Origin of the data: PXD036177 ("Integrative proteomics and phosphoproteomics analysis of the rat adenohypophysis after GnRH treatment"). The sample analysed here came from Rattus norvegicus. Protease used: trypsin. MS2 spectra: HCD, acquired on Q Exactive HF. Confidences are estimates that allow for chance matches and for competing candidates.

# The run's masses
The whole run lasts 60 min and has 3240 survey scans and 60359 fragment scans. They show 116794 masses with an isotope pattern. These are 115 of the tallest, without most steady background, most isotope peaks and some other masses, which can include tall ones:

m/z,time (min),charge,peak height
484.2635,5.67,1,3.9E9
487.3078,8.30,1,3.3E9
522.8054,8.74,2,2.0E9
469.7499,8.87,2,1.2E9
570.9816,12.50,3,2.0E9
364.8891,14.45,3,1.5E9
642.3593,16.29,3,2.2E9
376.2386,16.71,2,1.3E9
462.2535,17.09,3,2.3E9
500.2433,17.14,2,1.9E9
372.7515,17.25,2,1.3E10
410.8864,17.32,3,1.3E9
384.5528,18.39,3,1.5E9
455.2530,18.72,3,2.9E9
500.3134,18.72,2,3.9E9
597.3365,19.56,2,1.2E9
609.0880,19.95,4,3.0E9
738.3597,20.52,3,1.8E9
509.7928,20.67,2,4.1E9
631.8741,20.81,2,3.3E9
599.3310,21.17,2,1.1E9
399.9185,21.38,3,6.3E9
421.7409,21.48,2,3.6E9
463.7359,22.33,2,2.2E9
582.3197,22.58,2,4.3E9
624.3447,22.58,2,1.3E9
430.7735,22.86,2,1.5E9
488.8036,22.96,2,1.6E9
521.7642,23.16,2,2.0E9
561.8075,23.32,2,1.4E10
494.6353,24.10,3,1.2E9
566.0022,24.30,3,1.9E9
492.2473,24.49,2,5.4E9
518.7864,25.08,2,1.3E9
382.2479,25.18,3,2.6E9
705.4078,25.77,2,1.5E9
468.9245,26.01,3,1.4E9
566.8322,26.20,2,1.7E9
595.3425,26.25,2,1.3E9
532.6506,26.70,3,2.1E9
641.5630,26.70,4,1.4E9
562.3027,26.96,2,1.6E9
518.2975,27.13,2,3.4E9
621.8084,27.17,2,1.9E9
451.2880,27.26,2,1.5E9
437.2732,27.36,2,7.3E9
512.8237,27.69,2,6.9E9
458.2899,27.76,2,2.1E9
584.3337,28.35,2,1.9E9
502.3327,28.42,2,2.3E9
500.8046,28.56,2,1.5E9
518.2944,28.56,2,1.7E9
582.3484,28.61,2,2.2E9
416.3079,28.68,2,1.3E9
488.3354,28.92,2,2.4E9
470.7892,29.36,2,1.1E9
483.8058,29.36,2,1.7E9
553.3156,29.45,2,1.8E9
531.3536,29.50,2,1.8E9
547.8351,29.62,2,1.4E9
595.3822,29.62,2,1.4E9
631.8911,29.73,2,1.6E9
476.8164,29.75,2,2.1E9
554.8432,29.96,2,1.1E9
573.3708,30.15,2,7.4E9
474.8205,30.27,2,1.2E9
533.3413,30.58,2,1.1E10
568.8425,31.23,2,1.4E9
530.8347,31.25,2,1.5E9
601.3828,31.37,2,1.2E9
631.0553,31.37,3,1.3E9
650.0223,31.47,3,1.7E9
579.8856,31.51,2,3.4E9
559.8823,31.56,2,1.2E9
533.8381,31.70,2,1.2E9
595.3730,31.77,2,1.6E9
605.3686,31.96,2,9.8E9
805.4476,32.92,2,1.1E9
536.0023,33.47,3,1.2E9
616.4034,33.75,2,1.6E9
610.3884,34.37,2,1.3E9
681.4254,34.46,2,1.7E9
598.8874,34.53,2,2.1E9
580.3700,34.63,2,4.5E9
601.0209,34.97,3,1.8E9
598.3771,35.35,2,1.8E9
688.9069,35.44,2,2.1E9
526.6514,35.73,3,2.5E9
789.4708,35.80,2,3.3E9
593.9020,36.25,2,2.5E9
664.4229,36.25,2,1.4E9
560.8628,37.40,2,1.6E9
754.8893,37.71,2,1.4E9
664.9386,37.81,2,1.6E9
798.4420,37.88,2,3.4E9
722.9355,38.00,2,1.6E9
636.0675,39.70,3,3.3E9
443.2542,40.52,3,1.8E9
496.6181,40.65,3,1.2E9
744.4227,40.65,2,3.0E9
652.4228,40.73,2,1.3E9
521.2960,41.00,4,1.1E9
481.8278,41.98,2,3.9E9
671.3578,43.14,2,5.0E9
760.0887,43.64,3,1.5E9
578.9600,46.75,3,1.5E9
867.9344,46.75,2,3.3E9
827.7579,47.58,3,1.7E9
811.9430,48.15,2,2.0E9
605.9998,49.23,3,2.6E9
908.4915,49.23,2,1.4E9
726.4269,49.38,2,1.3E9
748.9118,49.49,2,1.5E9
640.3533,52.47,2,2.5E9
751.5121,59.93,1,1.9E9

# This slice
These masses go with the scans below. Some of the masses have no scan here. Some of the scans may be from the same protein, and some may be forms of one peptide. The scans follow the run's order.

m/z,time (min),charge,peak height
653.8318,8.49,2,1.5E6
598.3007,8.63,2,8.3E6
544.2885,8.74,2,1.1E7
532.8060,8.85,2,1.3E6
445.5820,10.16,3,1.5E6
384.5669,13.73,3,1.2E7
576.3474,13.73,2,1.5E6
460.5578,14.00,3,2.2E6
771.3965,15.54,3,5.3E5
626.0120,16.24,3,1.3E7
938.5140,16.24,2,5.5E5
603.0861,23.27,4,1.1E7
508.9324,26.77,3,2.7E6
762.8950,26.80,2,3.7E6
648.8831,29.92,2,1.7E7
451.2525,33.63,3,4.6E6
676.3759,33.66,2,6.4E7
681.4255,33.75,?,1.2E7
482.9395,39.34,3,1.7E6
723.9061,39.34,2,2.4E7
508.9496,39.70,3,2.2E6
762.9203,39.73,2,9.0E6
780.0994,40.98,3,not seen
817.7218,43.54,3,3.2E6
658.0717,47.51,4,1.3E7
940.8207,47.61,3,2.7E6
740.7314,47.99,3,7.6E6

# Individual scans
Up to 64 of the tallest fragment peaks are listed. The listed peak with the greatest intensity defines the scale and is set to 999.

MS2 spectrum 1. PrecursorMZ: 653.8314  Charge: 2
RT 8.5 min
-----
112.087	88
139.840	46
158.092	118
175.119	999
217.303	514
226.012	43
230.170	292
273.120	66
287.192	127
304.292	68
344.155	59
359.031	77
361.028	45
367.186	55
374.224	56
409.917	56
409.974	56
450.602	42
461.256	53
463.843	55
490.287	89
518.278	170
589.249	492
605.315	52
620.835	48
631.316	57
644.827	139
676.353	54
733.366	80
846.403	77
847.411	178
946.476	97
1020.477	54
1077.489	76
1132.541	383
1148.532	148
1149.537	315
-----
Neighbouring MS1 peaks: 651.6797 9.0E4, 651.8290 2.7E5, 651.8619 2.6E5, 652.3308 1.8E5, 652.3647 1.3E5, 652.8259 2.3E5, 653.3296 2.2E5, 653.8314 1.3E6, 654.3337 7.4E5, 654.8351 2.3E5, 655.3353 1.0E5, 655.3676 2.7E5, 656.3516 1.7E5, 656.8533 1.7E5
Proposed sequence: [TMT6plex]-GSSSGAGNVADR
How sure: 99%
Protein: AFG2 AAA ATPase homolog A (Afg2a, A0A8I6A2A6)
Fragment assignments: 175.12: y1, 631.32: y6, 846.40: y9, 1020.48: y11, 287.19: b1, 374.22: b2, 461.26: b3, 605.32: b5, 676.35: b6, 733.37: b7, 847.41: b8, 946.48: b9, 1132.54: b11, 158.09: y1-NH3, 273.12: y2-NH3, 344.16: y3-NH3, 644.83: precursor-H2O(2+), 112.09: imm R-NH3, 230.17: tag ion

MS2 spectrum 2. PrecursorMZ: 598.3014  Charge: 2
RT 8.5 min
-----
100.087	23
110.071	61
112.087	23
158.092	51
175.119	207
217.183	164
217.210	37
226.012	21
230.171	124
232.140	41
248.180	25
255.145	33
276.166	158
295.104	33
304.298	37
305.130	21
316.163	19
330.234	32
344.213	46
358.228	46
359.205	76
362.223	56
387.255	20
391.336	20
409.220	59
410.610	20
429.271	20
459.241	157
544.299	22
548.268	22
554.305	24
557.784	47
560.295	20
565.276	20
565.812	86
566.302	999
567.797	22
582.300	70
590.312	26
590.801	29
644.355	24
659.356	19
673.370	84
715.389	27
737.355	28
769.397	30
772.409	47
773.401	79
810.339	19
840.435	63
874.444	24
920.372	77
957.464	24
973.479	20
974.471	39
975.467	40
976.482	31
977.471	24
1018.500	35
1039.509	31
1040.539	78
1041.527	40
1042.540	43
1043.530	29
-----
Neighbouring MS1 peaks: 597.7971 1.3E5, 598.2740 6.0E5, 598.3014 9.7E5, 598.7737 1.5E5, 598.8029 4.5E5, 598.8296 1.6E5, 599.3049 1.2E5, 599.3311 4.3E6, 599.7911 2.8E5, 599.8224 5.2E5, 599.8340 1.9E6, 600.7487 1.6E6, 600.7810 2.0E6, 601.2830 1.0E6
Proposed sequence: [TMT6plex]-NN[Deamidated]TVNTM[Oxidation]R
How sure: 98%
Protein: Glycogen phosphorylase, brain form (Pygb, P53534) (or a close relative)
Fragment assignments: 175.12: y1, 737.36: y6, 344.21: b1, 459.24: b2, 560.30: b3, 659.36: b4, 773.40: b5, 874.44: b6, 158.09: y1-NH3, 305.13: y2-NH3, 359.21: y3-CH4SO, 566.30: precursor-CH4SO(2+), 112.09: imm R-NH3, 230.17: tag ion

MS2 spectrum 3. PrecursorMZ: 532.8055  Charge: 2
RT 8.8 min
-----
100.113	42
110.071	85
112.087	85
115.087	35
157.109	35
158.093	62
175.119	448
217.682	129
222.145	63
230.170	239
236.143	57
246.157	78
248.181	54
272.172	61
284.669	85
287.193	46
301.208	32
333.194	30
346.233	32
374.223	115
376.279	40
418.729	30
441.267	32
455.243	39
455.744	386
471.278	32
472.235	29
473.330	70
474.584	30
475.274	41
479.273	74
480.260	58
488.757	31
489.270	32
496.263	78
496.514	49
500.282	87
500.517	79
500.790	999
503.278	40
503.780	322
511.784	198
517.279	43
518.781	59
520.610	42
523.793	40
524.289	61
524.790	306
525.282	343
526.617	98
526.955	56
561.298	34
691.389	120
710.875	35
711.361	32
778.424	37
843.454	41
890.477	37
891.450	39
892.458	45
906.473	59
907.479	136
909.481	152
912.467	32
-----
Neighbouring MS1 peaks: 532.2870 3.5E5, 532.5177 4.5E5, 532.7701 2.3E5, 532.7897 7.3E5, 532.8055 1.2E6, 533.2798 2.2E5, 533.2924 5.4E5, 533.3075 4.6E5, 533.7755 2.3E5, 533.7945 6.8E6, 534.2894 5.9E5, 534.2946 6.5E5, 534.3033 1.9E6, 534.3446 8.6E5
Proposed sequence: [TMT6plex]-GSPPPPQR
How sure: 95%
Protein: Leucine zipper like post translational regulator 1 (Lztr1, A0ABZ3NNP9)
Fragment assignments: 175.12: y1, 691.39: y6, 778.42: y7, 287.19: b1, 374.22: b2, 471.28: b3, 157.11: y1-H2O, 158.09: y1-NH3, 479.27: y4-H2O, 480.26: y4-NH3, 346.23: a2, 524.29: precursor-NH3(2+), 112.09: imm R-NH3, 230.17: tag ion

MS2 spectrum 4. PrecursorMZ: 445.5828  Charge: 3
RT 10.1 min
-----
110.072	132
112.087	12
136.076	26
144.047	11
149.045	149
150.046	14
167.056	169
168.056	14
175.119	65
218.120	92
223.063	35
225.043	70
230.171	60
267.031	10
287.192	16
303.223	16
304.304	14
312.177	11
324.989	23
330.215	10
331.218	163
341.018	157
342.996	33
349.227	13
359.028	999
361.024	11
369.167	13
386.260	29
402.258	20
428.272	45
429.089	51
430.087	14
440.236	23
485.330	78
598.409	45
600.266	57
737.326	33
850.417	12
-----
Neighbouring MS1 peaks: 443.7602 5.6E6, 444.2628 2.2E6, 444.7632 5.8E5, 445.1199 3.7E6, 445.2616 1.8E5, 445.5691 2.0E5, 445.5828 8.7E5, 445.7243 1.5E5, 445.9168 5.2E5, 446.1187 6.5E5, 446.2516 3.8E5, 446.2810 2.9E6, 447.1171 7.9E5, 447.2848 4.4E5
Proposed sequence: [TMT6plex]-GVVIHC[Carbamidomethyl]QHR
How sure: 99%
Protein: Polyprenal reductase (Srd5a3, Q5RJM1)
Fragment assignments: 175.12: y1, 312.18: y2, 440.24: y3, 600.27: y4, 737.33: y5, 369.17: y5(2+), 850.42: y6, 287.19: b1, 386.26: b2, 485.33: b3, 598.41: b4, 110.07: imm H, 112.09: imm R-NH3, 230.17: tag ion

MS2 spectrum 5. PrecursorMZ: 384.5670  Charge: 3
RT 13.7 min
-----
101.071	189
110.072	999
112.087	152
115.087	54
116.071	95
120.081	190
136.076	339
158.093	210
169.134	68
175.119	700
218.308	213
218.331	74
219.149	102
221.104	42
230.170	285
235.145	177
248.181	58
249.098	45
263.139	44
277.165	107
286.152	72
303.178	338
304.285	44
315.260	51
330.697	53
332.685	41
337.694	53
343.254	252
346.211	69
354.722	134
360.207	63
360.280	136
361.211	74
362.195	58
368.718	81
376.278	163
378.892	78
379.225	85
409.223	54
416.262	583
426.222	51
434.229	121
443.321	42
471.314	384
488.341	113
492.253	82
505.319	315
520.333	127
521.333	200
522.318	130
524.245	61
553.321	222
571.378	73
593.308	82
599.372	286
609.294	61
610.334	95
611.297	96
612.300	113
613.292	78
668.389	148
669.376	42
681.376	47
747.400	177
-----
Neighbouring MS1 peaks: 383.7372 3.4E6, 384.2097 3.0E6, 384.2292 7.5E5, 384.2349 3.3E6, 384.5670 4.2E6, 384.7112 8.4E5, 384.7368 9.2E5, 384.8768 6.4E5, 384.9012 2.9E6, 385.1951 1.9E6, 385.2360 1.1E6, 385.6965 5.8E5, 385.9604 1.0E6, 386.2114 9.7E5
Proposed sequence: [TMT6plex]-LQQHLQR
How sure: 50%
Lower-ranked matches: [TMT6plex]-LQQHIQR (50%)
Protein: Inhibitor of growth protein (Ing2, A0ABZ3NNN7)
Fragment assignments under the best match: 175.12: y1, 303.18: y2, 416.26: y3, 553.32: y4, 277.17: y4(2+), 681.38: y5, 343.25: b1, 471.31: b2, 599.37: b3, 368.72: b4(2+), 158.09: y1-NH3, 286.15: y2-NH3, 360.21: b4-NH3(2+), 315.26: a1, 443.32: a2, 571.38: a3, 378.89: precursor-NH3(3+), 101.07: imm Q, 110.07: imm H, 112.09: imm R-NH3, 230.17: tag ion, 379.23: precursor-NH3(3+) isotope

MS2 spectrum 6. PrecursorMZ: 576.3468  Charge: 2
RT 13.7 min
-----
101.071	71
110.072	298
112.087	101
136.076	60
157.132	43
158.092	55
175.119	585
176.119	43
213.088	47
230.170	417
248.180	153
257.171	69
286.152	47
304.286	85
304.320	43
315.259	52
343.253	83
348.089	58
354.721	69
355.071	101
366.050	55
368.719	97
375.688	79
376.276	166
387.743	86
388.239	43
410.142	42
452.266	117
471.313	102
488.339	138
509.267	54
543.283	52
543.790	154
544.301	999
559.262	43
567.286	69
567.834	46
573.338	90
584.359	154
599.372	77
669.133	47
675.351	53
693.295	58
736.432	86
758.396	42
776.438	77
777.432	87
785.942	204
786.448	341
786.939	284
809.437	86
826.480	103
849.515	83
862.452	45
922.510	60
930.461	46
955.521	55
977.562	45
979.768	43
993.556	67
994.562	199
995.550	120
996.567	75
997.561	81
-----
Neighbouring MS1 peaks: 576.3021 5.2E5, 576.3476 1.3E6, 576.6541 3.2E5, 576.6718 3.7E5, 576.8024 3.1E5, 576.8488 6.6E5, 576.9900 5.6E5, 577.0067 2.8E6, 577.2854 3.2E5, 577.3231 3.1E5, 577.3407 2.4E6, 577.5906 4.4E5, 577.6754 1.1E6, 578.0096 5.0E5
Proposed sequence: [TMT6plex]-LQQHLQR
How sure: 45%
Lower-ranked matches: [TMT6plex]-LQQHIQR (45%)
Protein: Inhibitor of growth protein (Ing2, A0ABZ3NNN7)
Fragment assignments under the best match: 175.12: y1, 809.44: y6, 343.25: b1, 471.31: b2, 599.37: b3, 736.43: b4, 368.72: b4(2+), 849.52: b5, 158.09: y1-NH3, 286.15: y2-NH3, 315.26: a1, 567.83: precursor-NH3(2+), 101.07: imm Q, 110.07: imm H, 112.09: imm R-NH3, 230.17: tag ion

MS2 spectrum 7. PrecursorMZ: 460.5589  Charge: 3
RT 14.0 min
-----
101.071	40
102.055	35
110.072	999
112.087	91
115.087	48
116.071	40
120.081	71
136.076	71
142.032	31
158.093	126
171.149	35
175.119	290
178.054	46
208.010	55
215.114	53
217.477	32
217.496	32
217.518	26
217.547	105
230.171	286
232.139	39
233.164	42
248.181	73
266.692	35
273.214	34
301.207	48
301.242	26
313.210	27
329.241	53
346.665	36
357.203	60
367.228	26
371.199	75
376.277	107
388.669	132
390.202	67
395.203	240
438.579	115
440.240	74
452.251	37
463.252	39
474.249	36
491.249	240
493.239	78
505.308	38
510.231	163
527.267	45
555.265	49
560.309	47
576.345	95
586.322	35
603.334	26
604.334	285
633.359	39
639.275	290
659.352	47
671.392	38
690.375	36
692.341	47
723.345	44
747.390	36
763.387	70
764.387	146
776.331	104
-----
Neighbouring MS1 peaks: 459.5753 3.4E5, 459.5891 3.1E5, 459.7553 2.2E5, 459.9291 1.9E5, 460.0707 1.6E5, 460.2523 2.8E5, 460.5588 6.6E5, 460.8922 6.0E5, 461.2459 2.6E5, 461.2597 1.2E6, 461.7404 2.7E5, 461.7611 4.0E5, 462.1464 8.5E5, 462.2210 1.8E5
Proposed sequence: [TMT6plex]-C[Carbamidomethyl]TLHEDYGR
How sure: 99%
Protein: Leucine zipper like post translational regulator 1 (Lztr1, A0ABZ3NNP9)
Fragment assignments: 175.12: y1, 232.14: y2, 395.20: y3, 510.23: y4, 639.28: y5, 776.33: y6, 388.67: y6(2+), 390.20: b1, 491.25: b2, 604.33: b3, 371.20: b4(2+), 493.24: b6(2+), 158.09: y1-NH3, 215.11: y2-NH3, 586.32: b3-H2O, 463.25: a2, 576.35: a3, 102.06: imm E, 110.07: imm H, 112.09: imm R-NH3, 136.08: imm Y, 230.17: tag ion

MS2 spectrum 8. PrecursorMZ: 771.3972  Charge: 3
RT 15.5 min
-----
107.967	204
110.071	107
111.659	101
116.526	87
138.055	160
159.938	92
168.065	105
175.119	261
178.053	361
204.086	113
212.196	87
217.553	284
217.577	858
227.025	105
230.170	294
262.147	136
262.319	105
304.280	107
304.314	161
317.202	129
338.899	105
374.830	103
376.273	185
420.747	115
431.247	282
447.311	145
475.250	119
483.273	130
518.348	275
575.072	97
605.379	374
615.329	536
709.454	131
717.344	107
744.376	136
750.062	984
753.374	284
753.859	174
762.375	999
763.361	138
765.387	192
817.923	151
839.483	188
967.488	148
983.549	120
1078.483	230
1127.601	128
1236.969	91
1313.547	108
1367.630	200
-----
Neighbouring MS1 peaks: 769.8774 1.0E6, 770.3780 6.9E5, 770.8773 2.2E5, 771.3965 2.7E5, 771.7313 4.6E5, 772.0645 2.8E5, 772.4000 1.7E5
Proposed sequence: [TMT6plex]-SNPSPPSAAM[Oxidation]GSSGPHSAAK[TMT6plex]
How sure: 99%
Protein: Nucleoporin 214 (Nup214, D4ACK1)
Fragment assignments: 376.27: y1, 447.31: y2, 518.35: y3, 605.38: y4, 839.48: y6, 983.55: y8, 1127.60: y10, 317.20: b1, 431.25: b2, 615.33: b4, 967.49: b8, 483.27: y8-H2O(2+), 750.06: precursor-CH4SO(3+), 765.39: precursor-H2O(3+), 110.07: imm H, 230.17: tag ion

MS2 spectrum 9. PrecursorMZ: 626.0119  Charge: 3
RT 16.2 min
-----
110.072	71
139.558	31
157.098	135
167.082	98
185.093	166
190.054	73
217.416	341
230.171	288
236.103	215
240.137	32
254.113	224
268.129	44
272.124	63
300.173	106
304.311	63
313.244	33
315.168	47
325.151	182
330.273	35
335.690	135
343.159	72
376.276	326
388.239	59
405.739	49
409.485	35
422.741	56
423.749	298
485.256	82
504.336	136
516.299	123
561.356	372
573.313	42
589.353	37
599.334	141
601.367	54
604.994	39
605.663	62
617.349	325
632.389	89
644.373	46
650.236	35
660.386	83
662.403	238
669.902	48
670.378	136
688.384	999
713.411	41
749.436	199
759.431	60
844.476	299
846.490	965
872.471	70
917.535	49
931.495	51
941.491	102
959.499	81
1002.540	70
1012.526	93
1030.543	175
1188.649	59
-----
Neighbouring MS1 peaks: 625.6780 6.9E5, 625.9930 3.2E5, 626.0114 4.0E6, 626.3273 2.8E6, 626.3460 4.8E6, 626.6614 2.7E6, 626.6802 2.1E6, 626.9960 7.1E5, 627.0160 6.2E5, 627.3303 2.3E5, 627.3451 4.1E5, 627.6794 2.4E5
Proposed sequence: [TMT6plex]-SAQTAPSSAPSTGQK[TMT6plex]
How sure: 99%
Protein: Nucleoporin 214 (Nup214, D4ACK1)
Fragment assignments: 376.28: y1, 504.34: y2, 561.36: y3, 662.40: y4, 749.44: y5, 846.49: y6, 423.75: y6(2+), 917.54: y7, 1188.65: y10, 388.24: b2, 516.30: b3, 617.35: b4, 688.38: b5, 872.47: b7, 959.50: b8, 1030.54: b9, 599.33: b4-H2O, 670.38: b5-H2O, 941.49: b8-H2O, 1012.53: b9-H2O, 589.35: a4, 660.39: a5, 844.48: a7, 1002.54: a9, 157.10: internal-PS-CO, 167.08: internal-PS-H2O, 185.09: internal-PS, 254.11: internal-PSS-H2O, 272.12: internal-PSS, 343.16: internal-APSS, 230.17: tag ion

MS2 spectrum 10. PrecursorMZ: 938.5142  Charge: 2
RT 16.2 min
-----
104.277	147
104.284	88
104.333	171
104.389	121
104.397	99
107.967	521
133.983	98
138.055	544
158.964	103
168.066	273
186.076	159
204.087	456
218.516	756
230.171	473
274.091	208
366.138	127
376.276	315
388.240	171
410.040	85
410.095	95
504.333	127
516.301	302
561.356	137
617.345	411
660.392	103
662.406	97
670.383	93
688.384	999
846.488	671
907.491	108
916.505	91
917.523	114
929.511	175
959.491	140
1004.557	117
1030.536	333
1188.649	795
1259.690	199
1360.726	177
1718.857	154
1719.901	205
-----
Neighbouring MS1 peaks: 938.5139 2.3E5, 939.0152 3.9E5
Same neutral mass as scan 9, at another charge and at about the same time. Shared peaks include scan 9's b9, y1, y2, y3, y4, y6, y7 and y10.
Proposed sequence: [TMT6plex]-SAQTAPSSAPSTGQK[TMT6plex]
How sure: 99%
Protein: Nucleoporin 214 (Nup214, D4ACK1)
Fragment assignments: 376.28: y1, 504.33: y2, 561.36: y3, 662.41: y4, 846.49: y6, 917.52: y7, 1004.56: y8, 1188.65: y10, 1259.69: y11, 1360.73: y12, 388.24: b2, 516.30: b3, 617.35: b4, 688.38: b5, 959.49: b8, 1030.54: b9, 660.39: a5, 929.51: precursor-H2O(2+), 230.17: tag ion

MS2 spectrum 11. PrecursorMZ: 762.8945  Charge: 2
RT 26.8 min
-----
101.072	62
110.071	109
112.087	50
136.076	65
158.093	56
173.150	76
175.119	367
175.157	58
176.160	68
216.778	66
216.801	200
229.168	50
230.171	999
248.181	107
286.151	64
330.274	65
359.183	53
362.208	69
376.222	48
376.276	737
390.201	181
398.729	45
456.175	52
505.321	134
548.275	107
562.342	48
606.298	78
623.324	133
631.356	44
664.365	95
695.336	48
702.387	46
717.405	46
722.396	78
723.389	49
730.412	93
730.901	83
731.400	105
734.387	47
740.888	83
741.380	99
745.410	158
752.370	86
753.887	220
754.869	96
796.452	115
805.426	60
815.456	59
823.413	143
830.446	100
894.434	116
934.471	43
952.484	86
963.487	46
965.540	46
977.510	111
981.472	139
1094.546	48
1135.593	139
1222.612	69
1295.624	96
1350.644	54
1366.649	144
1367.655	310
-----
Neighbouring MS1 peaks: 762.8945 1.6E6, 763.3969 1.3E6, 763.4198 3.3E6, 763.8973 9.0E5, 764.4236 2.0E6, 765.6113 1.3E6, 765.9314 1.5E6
Proposed sequence: [TMT6plex]-C[Carbamidomethyl]GTFGAASLQQR
How sure: 99%
Protein: Dynein axonemal assembly factor 10 (Dnaaf10, A0ABK0LJT3)
Fragment assignments: 175.12: y1, 631.36: y5, 702.39: y6, 830.45: y8, 977.51: y9, 1135.59: y11, 390.20: b1, 548.28: b3, 695.34: b4, 752.37: b5, 823.41: b6, 894.43: b7, 981.47: b8, 1094.55: b9, 1222.61: b10, 1350.64: b11, 158.09: y1-NH3, 286.15: y2-NH3, 362.21: a1, 753.89: precursor-H2O(2+), 101.07: imm Q, 112.09: imm R-NH3, 230.17: tag ion

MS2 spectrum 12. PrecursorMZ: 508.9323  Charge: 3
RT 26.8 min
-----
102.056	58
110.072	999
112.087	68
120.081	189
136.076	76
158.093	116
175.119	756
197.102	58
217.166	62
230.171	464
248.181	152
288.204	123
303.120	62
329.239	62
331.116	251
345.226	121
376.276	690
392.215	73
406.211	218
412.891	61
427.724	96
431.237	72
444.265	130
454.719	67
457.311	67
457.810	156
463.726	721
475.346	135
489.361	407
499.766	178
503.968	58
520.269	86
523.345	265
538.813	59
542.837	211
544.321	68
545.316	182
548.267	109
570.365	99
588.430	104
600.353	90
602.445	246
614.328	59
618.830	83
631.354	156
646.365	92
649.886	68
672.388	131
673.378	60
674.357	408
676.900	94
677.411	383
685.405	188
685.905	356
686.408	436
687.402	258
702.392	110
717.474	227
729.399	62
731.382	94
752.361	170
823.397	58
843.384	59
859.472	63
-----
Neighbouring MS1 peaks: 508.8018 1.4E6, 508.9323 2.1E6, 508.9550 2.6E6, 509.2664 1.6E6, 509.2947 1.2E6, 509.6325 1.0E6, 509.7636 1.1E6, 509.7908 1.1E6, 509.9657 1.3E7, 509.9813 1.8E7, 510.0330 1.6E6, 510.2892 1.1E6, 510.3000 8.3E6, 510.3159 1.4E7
Same neutral mass as scan 11, in a different charge state and at about the same time. Recurring here: that scan's b3, b5, b6, y1, y5 and y6.
Proposed sequence: [TMT6plex]-C[Carbamidomethyl]GTFGAASLQQR
How sure: 99%
Protein: Dynein axonemal assembly factor 10 (Dnaaf10, A0ABK0LJT3)
Fragment assignments: 175.12: y1, 431.24: y3, 544.32: y4, 631.35: y5, 702.39: y6, 548.27: b3, 752.36: b5, 823.40: b6, 158.09: y1-NH3, 614.33: y5-NH3, 112.09: imm R-NH3, 120.08: imm F, 230.17: tag ion

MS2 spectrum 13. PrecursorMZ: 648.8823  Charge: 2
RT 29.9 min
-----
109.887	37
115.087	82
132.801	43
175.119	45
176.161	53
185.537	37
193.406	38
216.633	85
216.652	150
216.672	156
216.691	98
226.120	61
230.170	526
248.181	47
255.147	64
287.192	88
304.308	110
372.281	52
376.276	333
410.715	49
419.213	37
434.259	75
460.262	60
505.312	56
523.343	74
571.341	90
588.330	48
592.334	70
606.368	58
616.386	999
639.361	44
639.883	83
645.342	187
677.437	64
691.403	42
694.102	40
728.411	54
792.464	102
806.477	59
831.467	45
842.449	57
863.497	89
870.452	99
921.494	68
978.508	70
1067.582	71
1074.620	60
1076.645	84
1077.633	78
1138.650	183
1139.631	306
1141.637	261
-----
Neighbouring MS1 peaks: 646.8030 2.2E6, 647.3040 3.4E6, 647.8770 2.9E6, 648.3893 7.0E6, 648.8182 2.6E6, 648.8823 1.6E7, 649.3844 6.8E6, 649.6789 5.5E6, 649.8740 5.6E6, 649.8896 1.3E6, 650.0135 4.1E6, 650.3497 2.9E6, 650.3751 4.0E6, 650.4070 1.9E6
Proposed sequence: [TMT6plex]-GFASVTEK[TMT6plex]
How sure: 99%
Protein: Dynein axonemal assembly factor 10 (Dnaaf10, A0ABK0LJT3)
Fragment assignments: 376.28: y1, 505.31: y2, 606.37: y3, 792.46: y5, 863.50: y6, 287.19: b1, 434.26: b2, 592.33: b4, 691.40: b5, 921.49: b7, 639.88: precursor-H2O(2+), 230.17: tag ion

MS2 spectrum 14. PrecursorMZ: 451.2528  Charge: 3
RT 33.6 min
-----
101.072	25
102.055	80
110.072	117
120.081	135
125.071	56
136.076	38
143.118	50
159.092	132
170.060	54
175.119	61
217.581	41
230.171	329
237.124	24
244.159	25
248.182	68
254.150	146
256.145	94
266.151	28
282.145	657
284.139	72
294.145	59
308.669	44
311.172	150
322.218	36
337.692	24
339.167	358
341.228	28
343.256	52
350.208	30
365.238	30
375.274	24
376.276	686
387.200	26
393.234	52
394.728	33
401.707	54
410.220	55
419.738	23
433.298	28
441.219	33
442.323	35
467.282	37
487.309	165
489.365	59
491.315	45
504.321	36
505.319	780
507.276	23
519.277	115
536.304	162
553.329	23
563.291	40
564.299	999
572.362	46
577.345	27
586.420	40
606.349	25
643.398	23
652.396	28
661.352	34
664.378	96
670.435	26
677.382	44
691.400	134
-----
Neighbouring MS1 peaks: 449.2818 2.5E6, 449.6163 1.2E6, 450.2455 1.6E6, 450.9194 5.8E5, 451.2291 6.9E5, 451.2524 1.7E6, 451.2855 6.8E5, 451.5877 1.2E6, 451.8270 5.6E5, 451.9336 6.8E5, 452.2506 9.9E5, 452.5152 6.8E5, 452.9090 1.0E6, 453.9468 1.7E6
Proposed sequence: [TMT6plex]-YGNPWEK[TMT6plex]
How sure: 98%
Protein: Glycogen phosphorylase, brain form (Pygb, P53534) (or a close relative)
Fragment assignments: 376.28: y1, 505.32: y2, 691.40: y3, 394.73: y4(2+), 393.23: b1, 564.30: b3, 661.35: b4, 487.31: y2-H2O, 244.16: y2-H2O(2+), 337.69: y3-NH3(2+), 365.24: a1, 536.30: a3, 256.15: internal-PW-CO, 284.14: internal-PW, 102.06: imm E, 136.08: imm Y, 159.09: imm W, 230.17: tag ion

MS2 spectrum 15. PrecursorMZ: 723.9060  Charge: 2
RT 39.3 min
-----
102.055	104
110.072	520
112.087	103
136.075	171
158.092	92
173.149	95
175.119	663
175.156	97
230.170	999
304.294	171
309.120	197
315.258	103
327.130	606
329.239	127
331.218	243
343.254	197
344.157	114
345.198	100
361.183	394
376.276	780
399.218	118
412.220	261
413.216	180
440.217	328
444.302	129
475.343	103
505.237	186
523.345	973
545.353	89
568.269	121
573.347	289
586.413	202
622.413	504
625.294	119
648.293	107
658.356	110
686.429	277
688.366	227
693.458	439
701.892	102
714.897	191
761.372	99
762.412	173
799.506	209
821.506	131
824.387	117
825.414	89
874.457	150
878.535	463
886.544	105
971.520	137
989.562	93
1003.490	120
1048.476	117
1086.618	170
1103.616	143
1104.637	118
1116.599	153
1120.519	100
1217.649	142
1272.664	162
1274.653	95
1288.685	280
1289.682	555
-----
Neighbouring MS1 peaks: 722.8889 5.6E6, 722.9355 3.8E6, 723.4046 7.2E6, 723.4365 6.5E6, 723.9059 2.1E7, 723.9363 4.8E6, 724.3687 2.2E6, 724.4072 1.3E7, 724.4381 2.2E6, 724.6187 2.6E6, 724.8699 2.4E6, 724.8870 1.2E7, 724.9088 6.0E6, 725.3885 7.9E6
Proposed sequence: [TMT6plex]-TLELISAEGER
How sure: 99%
Protein: Nucleoporin 214 (Nup214, D4ACK1)
Fragment assignments: 175.12: y1, 361.18: y3, 648.29: y6, 761.37: y7, 874.46: y8, 1003.49: y9, 1116.60: y10, 331.22: b1, 444.30: b2, 573.35: b3, 686.43: b4, 799.51: b5, 886.54: b6, 1086.62: b8, 1272.66: b10, 158.09: y1-NH3, 344.16: y3-NH3, 545.35: a3, 714.90: precursor-H2O(2+), 102.06: imm E, 112.09: imm R-NH3, 230.17: tag ion

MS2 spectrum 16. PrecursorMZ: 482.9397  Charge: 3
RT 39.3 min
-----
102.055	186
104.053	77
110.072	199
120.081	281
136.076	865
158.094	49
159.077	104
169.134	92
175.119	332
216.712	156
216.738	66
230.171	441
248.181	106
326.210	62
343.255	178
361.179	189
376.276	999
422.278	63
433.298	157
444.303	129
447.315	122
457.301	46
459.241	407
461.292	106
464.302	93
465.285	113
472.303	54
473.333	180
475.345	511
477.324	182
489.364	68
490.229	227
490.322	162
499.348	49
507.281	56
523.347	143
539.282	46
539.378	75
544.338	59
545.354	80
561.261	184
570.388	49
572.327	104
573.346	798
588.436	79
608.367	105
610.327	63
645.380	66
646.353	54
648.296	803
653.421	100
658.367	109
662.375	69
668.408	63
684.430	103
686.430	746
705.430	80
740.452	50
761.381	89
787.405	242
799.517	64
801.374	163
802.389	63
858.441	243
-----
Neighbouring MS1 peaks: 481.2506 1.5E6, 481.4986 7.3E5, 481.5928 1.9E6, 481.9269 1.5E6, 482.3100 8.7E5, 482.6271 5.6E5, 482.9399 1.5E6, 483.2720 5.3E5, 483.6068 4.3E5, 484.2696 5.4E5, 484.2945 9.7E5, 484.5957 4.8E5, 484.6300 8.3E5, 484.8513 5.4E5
Same neutral mass as scan 15, in a different charge state and at about the same time. Recurring here: scan 15's b2, b3, b4, b5, y1, y3, y6 and y7.
Proposed sequence: [TMT6plex]-TLELISAEGER
How sure: 98%
Protein: Nucleoporin 214 (Nup214, D4ACK1)
Fragment assignments: 175.12: y1, 361.18: y3, 490.23: y4, 561.26: y5, 648.30: y6, 761.38: y7, 444.30: b2, 573.35: b3, 686.43: b4, 799.52: b5, 158.09: y1-NH3, 545.35: a3, 102.06: imm E, 230.17: tag ion

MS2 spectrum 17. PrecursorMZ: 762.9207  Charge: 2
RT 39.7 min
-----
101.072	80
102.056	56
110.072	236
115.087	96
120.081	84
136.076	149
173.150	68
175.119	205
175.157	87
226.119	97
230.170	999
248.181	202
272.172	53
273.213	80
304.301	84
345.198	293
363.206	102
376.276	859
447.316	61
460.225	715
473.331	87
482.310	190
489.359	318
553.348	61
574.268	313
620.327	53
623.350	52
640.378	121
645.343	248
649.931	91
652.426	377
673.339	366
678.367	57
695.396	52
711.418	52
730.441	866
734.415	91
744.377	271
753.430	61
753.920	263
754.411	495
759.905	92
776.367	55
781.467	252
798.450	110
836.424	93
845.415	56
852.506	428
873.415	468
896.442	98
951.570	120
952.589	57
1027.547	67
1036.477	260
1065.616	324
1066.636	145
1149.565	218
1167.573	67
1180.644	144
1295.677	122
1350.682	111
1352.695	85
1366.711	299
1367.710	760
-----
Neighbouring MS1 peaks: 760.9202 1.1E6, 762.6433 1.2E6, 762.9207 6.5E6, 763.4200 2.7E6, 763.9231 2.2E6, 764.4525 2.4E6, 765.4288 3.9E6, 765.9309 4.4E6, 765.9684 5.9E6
Proposed sequence: [TMT6plex]-DDNVAEYLK[TMT6plex]
How sure: 99%
Protein: Transmembrane and coiled-coil domain family 2 (Tmcc2, D3ZE26)
Fragment assignments: 376.28: y1, 489.36: y2, 652.43: y3, 781.47: y4, 852.51: y5, 951.57: y6, 1065.62: y7, 1180.64: y8, 345.20: b1, 460.23: b2, 574.27: b3, 673.34: b4, 744.38: b5, 873.42: b6, 1036.48: b7, 1149.57: b8, 645.34: a4, 753.92: precursor-H2O(2+), 754.41: precursor-NH3(2+), 102.06: imm E, 136.08: imm Y, 230.17: tag ion

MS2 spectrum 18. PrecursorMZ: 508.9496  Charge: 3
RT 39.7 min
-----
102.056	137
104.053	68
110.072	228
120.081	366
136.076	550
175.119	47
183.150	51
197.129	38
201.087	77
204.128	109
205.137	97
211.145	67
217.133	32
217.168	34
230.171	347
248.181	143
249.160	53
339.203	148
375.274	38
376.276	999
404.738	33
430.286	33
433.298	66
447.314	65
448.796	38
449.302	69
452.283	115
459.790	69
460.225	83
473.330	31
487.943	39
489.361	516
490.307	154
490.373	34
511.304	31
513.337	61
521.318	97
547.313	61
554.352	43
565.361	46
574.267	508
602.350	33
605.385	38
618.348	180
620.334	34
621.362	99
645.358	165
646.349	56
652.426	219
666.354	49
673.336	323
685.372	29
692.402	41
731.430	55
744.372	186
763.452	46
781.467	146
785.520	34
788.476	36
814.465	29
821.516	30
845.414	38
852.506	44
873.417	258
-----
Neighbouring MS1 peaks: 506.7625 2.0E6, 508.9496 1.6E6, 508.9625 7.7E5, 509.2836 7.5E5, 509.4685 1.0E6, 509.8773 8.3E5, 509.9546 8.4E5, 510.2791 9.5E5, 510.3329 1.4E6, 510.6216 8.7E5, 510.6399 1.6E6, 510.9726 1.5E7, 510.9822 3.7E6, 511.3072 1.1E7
Same neutral mass as scan 17, in a different charge state and at about the same time. Recurring here: scan 17's b4, b5, b6, y1, y2, y3, y4 and y5.
Proposed sequence: [TMT6plex]-DDNVAEYLK[TMT6plex]
How sure: 99%
Protein: Transmembrane and coiled-coil domain family 2 (Tmcc2, D3ZE26)
Fragment assignments: 376.28: y1, 489.36: y2, 652.43: y3, 781.47: y4, 852.51: y5, 460.23: b2, 574.27: b3, 673.34: b4, 744.37: b5, 873.42: b6, 763.45: y4-H2O, 201.09: internal-AE, 102.06: imm E, 136.08: imm Y, 230.17: tag ion

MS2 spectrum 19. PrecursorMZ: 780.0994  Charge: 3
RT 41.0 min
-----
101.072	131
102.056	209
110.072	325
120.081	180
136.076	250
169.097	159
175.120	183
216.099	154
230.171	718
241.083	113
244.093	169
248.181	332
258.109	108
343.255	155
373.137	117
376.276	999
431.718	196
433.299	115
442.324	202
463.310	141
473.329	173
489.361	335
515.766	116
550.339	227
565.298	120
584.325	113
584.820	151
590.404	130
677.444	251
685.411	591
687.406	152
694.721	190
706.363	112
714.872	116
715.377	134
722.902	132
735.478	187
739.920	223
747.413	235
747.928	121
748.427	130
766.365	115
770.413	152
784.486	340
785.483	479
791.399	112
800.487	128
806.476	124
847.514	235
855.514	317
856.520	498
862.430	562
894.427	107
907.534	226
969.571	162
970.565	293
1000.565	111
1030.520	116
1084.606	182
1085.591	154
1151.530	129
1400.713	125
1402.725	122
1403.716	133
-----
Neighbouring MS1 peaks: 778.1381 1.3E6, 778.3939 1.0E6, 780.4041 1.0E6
Proposed sequence: [TMT6plex]-QM[Oxidation]ASQAPAVSTLTESTLK[TMT6plex] isolated at M+1
How sure: 99%
Protein: Nucleoporin 214 (Nup214, D4ACK1)
Fragment assignments: 376.28: y1, 489.36: y2, 590.40: y3, 677.44: y4, 806.48: y5, 907.53: y6, 791.40: b5, 862.43: b6, 1030.52: b8, 101.07: imm Q, 102.06: imm E, 230.17: tag ion

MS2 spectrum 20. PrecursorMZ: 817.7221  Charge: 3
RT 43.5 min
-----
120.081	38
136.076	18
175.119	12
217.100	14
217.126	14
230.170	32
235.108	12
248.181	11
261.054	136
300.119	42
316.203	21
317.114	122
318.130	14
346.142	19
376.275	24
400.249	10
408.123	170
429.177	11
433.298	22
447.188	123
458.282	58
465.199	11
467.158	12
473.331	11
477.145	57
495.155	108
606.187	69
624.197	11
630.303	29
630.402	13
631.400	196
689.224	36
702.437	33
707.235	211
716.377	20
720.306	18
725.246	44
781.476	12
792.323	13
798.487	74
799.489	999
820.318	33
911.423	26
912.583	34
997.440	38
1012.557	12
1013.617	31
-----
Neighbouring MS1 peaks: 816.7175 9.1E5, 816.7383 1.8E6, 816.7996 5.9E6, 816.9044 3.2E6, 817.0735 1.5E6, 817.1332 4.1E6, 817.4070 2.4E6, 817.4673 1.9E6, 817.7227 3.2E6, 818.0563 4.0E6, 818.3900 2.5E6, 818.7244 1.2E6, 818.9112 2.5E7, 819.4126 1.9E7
Proposed sequence: [TMT6plex]-LDPQTLDTEQQWDTPC[Carbamidomethyl]PR with a sodium ion in place of a proton (+21.982 Da) (unlocalised)
How sure: 40%
Protein: Olfactomedin-like protein 3 (Olfml3, B0BNI5), if the peptide is right
Fragment assignments: 175.12: y1, 630.30: y5, 720.31: y11(2+), 997.44: y16(2+), 458.28: b2, 1012.56: b7, 230.17: tag ion

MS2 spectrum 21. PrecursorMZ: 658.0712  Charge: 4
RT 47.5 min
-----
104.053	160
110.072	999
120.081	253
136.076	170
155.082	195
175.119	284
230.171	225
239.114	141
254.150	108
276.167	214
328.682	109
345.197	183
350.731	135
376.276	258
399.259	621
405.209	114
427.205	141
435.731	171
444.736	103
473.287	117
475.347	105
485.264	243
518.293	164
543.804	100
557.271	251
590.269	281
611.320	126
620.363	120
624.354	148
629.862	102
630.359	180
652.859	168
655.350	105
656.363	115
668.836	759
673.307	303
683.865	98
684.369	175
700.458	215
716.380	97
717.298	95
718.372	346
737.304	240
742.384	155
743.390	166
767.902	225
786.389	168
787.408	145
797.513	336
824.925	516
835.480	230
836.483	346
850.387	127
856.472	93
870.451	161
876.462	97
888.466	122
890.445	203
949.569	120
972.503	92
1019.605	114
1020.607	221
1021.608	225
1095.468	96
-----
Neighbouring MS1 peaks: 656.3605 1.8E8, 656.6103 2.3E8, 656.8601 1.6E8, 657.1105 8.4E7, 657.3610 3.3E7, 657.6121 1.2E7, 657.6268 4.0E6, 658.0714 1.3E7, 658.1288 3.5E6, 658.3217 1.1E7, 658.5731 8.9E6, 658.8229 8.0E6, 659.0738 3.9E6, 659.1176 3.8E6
Proposed sequence: [TMT6plex]-DPDC[Carbamidomethyl]FK[TMT6plex]DVVNMLM[Oxidation]YHDR
How sure: 99%
Protein: Glycogen phosphorylase, brain form (Pygb, P53534)
Fragment assignments: 175.12: y1, 427.21: y3, 590.27: y4, 737.30: y5, 850.39: y6, 1095.47: y8, 345.20: b1, 557.27: b3, 611.32: b6(2+), 668.84: b7(2+), 718.37: b8(2+), 767.90: b9(2+), 824.93: b10(2+), 890.45: b11(2+), 673.31: y5-CH4SO, 786.39: y6-CH4SO, 620.36: internal-FK[TMT6plex]D, 104.05: imm M, 110.07: imm H, 120.08: imm F, 136.08: imm Y, 230.17: tag ion

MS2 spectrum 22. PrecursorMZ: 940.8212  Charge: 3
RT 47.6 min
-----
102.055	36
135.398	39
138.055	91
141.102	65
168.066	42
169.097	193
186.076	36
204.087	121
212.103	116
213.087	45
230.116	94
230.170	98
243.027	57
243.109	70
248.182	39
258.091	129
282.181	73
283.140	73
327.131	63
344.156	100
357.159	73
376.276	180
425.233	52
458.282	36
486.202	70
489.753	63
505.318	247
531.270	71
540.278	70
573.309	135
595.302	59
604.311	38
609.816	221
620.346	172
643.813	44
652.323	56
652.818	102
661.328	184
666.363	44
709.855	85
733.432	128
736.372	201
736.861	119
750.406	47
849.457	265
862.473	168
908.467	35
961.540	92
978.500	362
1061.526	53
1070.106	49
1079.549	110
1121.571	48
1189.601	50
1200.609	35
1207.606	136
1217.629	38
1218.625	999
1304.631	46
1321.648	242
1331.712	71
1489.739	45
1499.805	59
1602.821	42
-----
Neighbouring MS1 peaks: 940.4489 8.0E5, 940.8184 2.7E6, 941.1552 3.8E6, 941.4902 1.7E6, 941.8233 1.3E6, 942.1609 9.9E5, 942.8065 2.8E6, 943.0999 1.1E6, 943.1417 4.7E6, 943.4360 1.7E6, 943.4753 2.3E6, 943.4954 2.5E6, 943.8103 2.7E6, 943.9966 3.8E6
Proposed sequence: [TMT6plex]-EVDYLETQNPALPC[Carbamidomethyl]VELDEK[TMT6plex]
How sure: 99%
Protein: Olfactomedin-like protein 3 (Olfml3, B0BNI5)
Fragment assignments: 376.28: y1, 505.32: y2, 620.35: y3, 733.43: y4, 862.47: y5, 961.54: y6, 1121.57: y7, 1218.63: y8, 609.82: y8(2+), 1331.71: y9, 666.36: y9(2+), 1499.81: y11, 750.41: y11(2+), 458.28: b2, 573.31: b3, 736.37: b4, 849.46: b5, 978.50: b6, 1079.55: b7, 1207.61: b8, 1321.65: b9, 1489.74: b11, 1602.82: b12, 1200.61: y8-H2O, 1189.60: b8-H2O, 1304.63: b9-NH3, 141.10: internal-PA-CO, 169.10: internal-PA, 212.10: internal-NP, 230.12: internal-TQ, 243.11: internal-QN, 258.09: internal-PC[Carbamidomethyl], 282.18: internal-PAL, 283.14: internal-NPA, 344.16: internal-TQN, 357.16: internal-PC[Carbamidomethyl]V, 486.20: internal-PC[Carbamidomethyl]VE, 102.06: imm E, 230.17: tag ion

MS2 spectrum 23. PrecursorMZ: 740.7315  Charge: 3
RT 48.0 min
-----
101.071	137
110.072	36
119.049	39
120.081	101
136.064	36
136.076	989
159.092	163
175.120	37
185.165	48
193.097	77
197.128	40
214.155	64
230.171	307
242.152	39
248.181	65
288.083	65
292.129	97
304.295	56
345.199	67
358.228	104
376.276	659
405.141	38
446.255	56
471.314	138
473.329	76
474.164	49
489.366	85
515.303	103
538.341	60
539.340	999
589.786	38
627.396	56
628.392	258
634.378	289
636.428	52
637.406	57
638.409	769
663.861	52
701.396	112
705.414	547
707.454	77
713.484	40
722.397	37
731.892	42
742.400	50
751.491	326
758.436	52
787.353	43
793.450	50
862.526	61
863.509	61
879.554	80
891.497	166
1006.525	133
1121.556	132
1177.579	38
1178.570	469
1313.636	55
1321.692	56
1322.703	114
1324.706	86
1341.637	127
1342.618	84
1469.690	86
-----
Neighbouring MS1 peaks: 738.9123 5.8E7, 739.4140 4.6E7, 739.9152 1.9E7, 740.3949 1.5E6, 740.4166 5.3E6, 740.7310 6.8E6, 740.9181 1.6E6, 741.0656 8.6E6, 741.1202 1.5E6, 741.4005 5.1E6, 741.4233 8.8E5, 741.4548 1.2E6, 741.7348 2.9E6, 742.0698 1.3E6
Proposed sequence: [TMT6plex]-QLYAWDDGYQIVYK[TMT6plex]
How sure: 99%
Protein: Olfactomedin-like protein 3 (Olfml3, B0BNI5)
Fragment assignments: 376.28: y1, 539.34: y2, 638.41: y3, 751.49: y4, 879.55: y5, 358.23: b1, 471.31: b2, 634.38: b3, 705.41: b4, 891.50: b5, 1006.53: b6, 1121.56: b7, 1178.57: b8, 1341.64: b9, 1469.69: b10, 862.53: y5-NH3, 1313.64: a9, 214.16: internal-QI-CO, 242.15: internal-QI, 288.08: internal-DDG, 292.13: internal-YQ, 474.16: internal-WDDG, 101.07: imm Q, 136.08: imm Y, 159.09: imm W, 230.17: tag ion

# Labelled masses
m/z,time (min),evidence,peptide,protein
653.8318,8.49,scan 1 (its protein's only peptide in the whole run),[TMT6plex]-GSSSGAGNVADR,Afg2a (rests on one peptide)
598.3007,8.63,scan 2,[TMT6plex]-NN[Deamidated]TVNTM[Oxidation]R,Pygb (or a close relative)
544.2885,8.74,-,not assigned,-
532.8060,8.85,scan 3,[TMT6plex]-GSPPPPQR,Lztr1
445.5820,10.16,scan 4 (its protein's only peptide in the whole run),[TMT6plex]-GVVIHC[Carbamidomethyl]QHR,Srd5a3 (rests on one peptide)
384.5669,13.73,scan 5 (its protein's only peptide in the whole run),[TMT6plex]-LQQHLQR (I or L uncertain),Ing2 (rests on one peptide)
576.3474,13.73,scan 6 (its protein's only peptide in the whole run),[TMT6plex]-LQQHLQR (I or L uncertain),Ing2 (rests on one peptide)
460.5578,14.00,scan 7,[TMT6plex]-C[Carbamidomethyl]TLHEDYGR,Lztr1
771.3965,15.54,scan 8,[TMT6plex]-SNPSPPSAAM[Oxidation]GSSGPHSAAK[TMT6plex],Nup214
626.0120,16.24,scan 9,[TMT6plex]-SAQTAPSSAPSTGQK[TMT6plex],Nup214
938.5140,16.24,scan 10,[TMT6plex]-SAQTAPSSAPSTGQK[TMT6plex],Nup214
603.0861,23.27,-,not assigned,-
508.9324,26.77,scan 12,[TMT6plex]-C[Carbamidomethyl]GTFGAASLQQR,Dnaaf10
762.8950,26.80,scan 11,[TMT6plex]-C[Carbamidomethyl]GTFGAASLQQR,Dnaaf10
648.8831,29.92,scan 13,[TMT6plex]-GFASVTEK[TMT6plex],Dnaaf10
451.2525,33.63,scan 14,[TMT6plex]-YGNPWEK[TMT6plex],Pygb (or a close relative)
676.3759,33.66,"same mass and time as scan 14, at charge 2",[TMT6plex]-YGNPWEK[TMT6plex],Pygb (or a close relative)
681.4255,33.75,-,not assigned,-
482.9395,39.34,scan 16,[TMT6plex]-TLELISAEGER,Nup214
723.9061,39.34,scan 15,[TMT6plex]-TLELISAEGER,Nup214
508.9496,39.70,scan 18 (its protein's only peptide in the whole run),[TMT6plex]-DDNVAEYLK[TMT6plex],Tmcc2 (rests on one peptide)
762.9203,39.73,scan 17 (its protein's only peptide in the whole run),[TMT6plex]-DDNVAEYLK[TMT6plex],Tmcc2 (rests on one peptide)
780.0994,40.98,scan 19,[TMT6plex]-QM[Oxidation]ASQAPAVSTLTESTLK[TMT6plex] isolated at M+1,Nup214
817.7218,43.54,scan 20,"[TMT6plex]-LDPQTLDTEQQWDTPC[Carbamidomethyl]PR and a sodium ion in place of a proton (+21.982 Da), position not fixed by the fragments (only a guess)","Olfml3, if the peptide is right"
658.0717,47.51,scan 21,[TMT6plex]-DPDC[Carbamidomethyl]FK[TMT6plex]DVVNMLM[Oxidation]YHDR,Pygb
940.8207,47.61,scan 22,[TMT6plex]-EVDYLETQNPALPC[Carbamidomethyl]VELDEK[TMT6plex],Olfml3
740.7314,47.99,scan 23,[TMT6plex]-QLYAWDDGYQIVYK[TMT6plex],Olfml3

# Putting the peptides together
- Scans 2, 14 and 21: 3 peptides of Glycogen phosphorylase, brain form (Pygb, P53534). These scans cover residues 186-192, 236-243 and 755-771 of its 838 residues. 2 of the peptides could also come from a close relative.
- Scans 3 and 7: 2 peptides of Leucine zipper like post translational regulator 1 (Lztr1, A0ABZ3NNP9). These scans cover residues 273-280 and 424-432 of its 862 residues.
- Scans 8, 9, 10, 15, 16 and 19: 4 peptides of Nucleoporin 214 (Nup214, D4ACK1). These scans cover residues 416-426, 647-661, 1169-1186 and 1199-1218 of its 2143 residues.
- Scans 11, 12 and 13: 2 peptides of Dynein axonemal assembly factor 10 (Dnaaf10, A0ABK0LJT3). These scans cover residues 70-81 and 259-266 of its 367 residues.
- Scans 22 and 23: 2 peptides of Olfactomedin-like protein 3 (Olfml3, B0BNI5). These scans cover residues 93-112 and 383-396 of its 406 residues. Scan 20 may belong here too.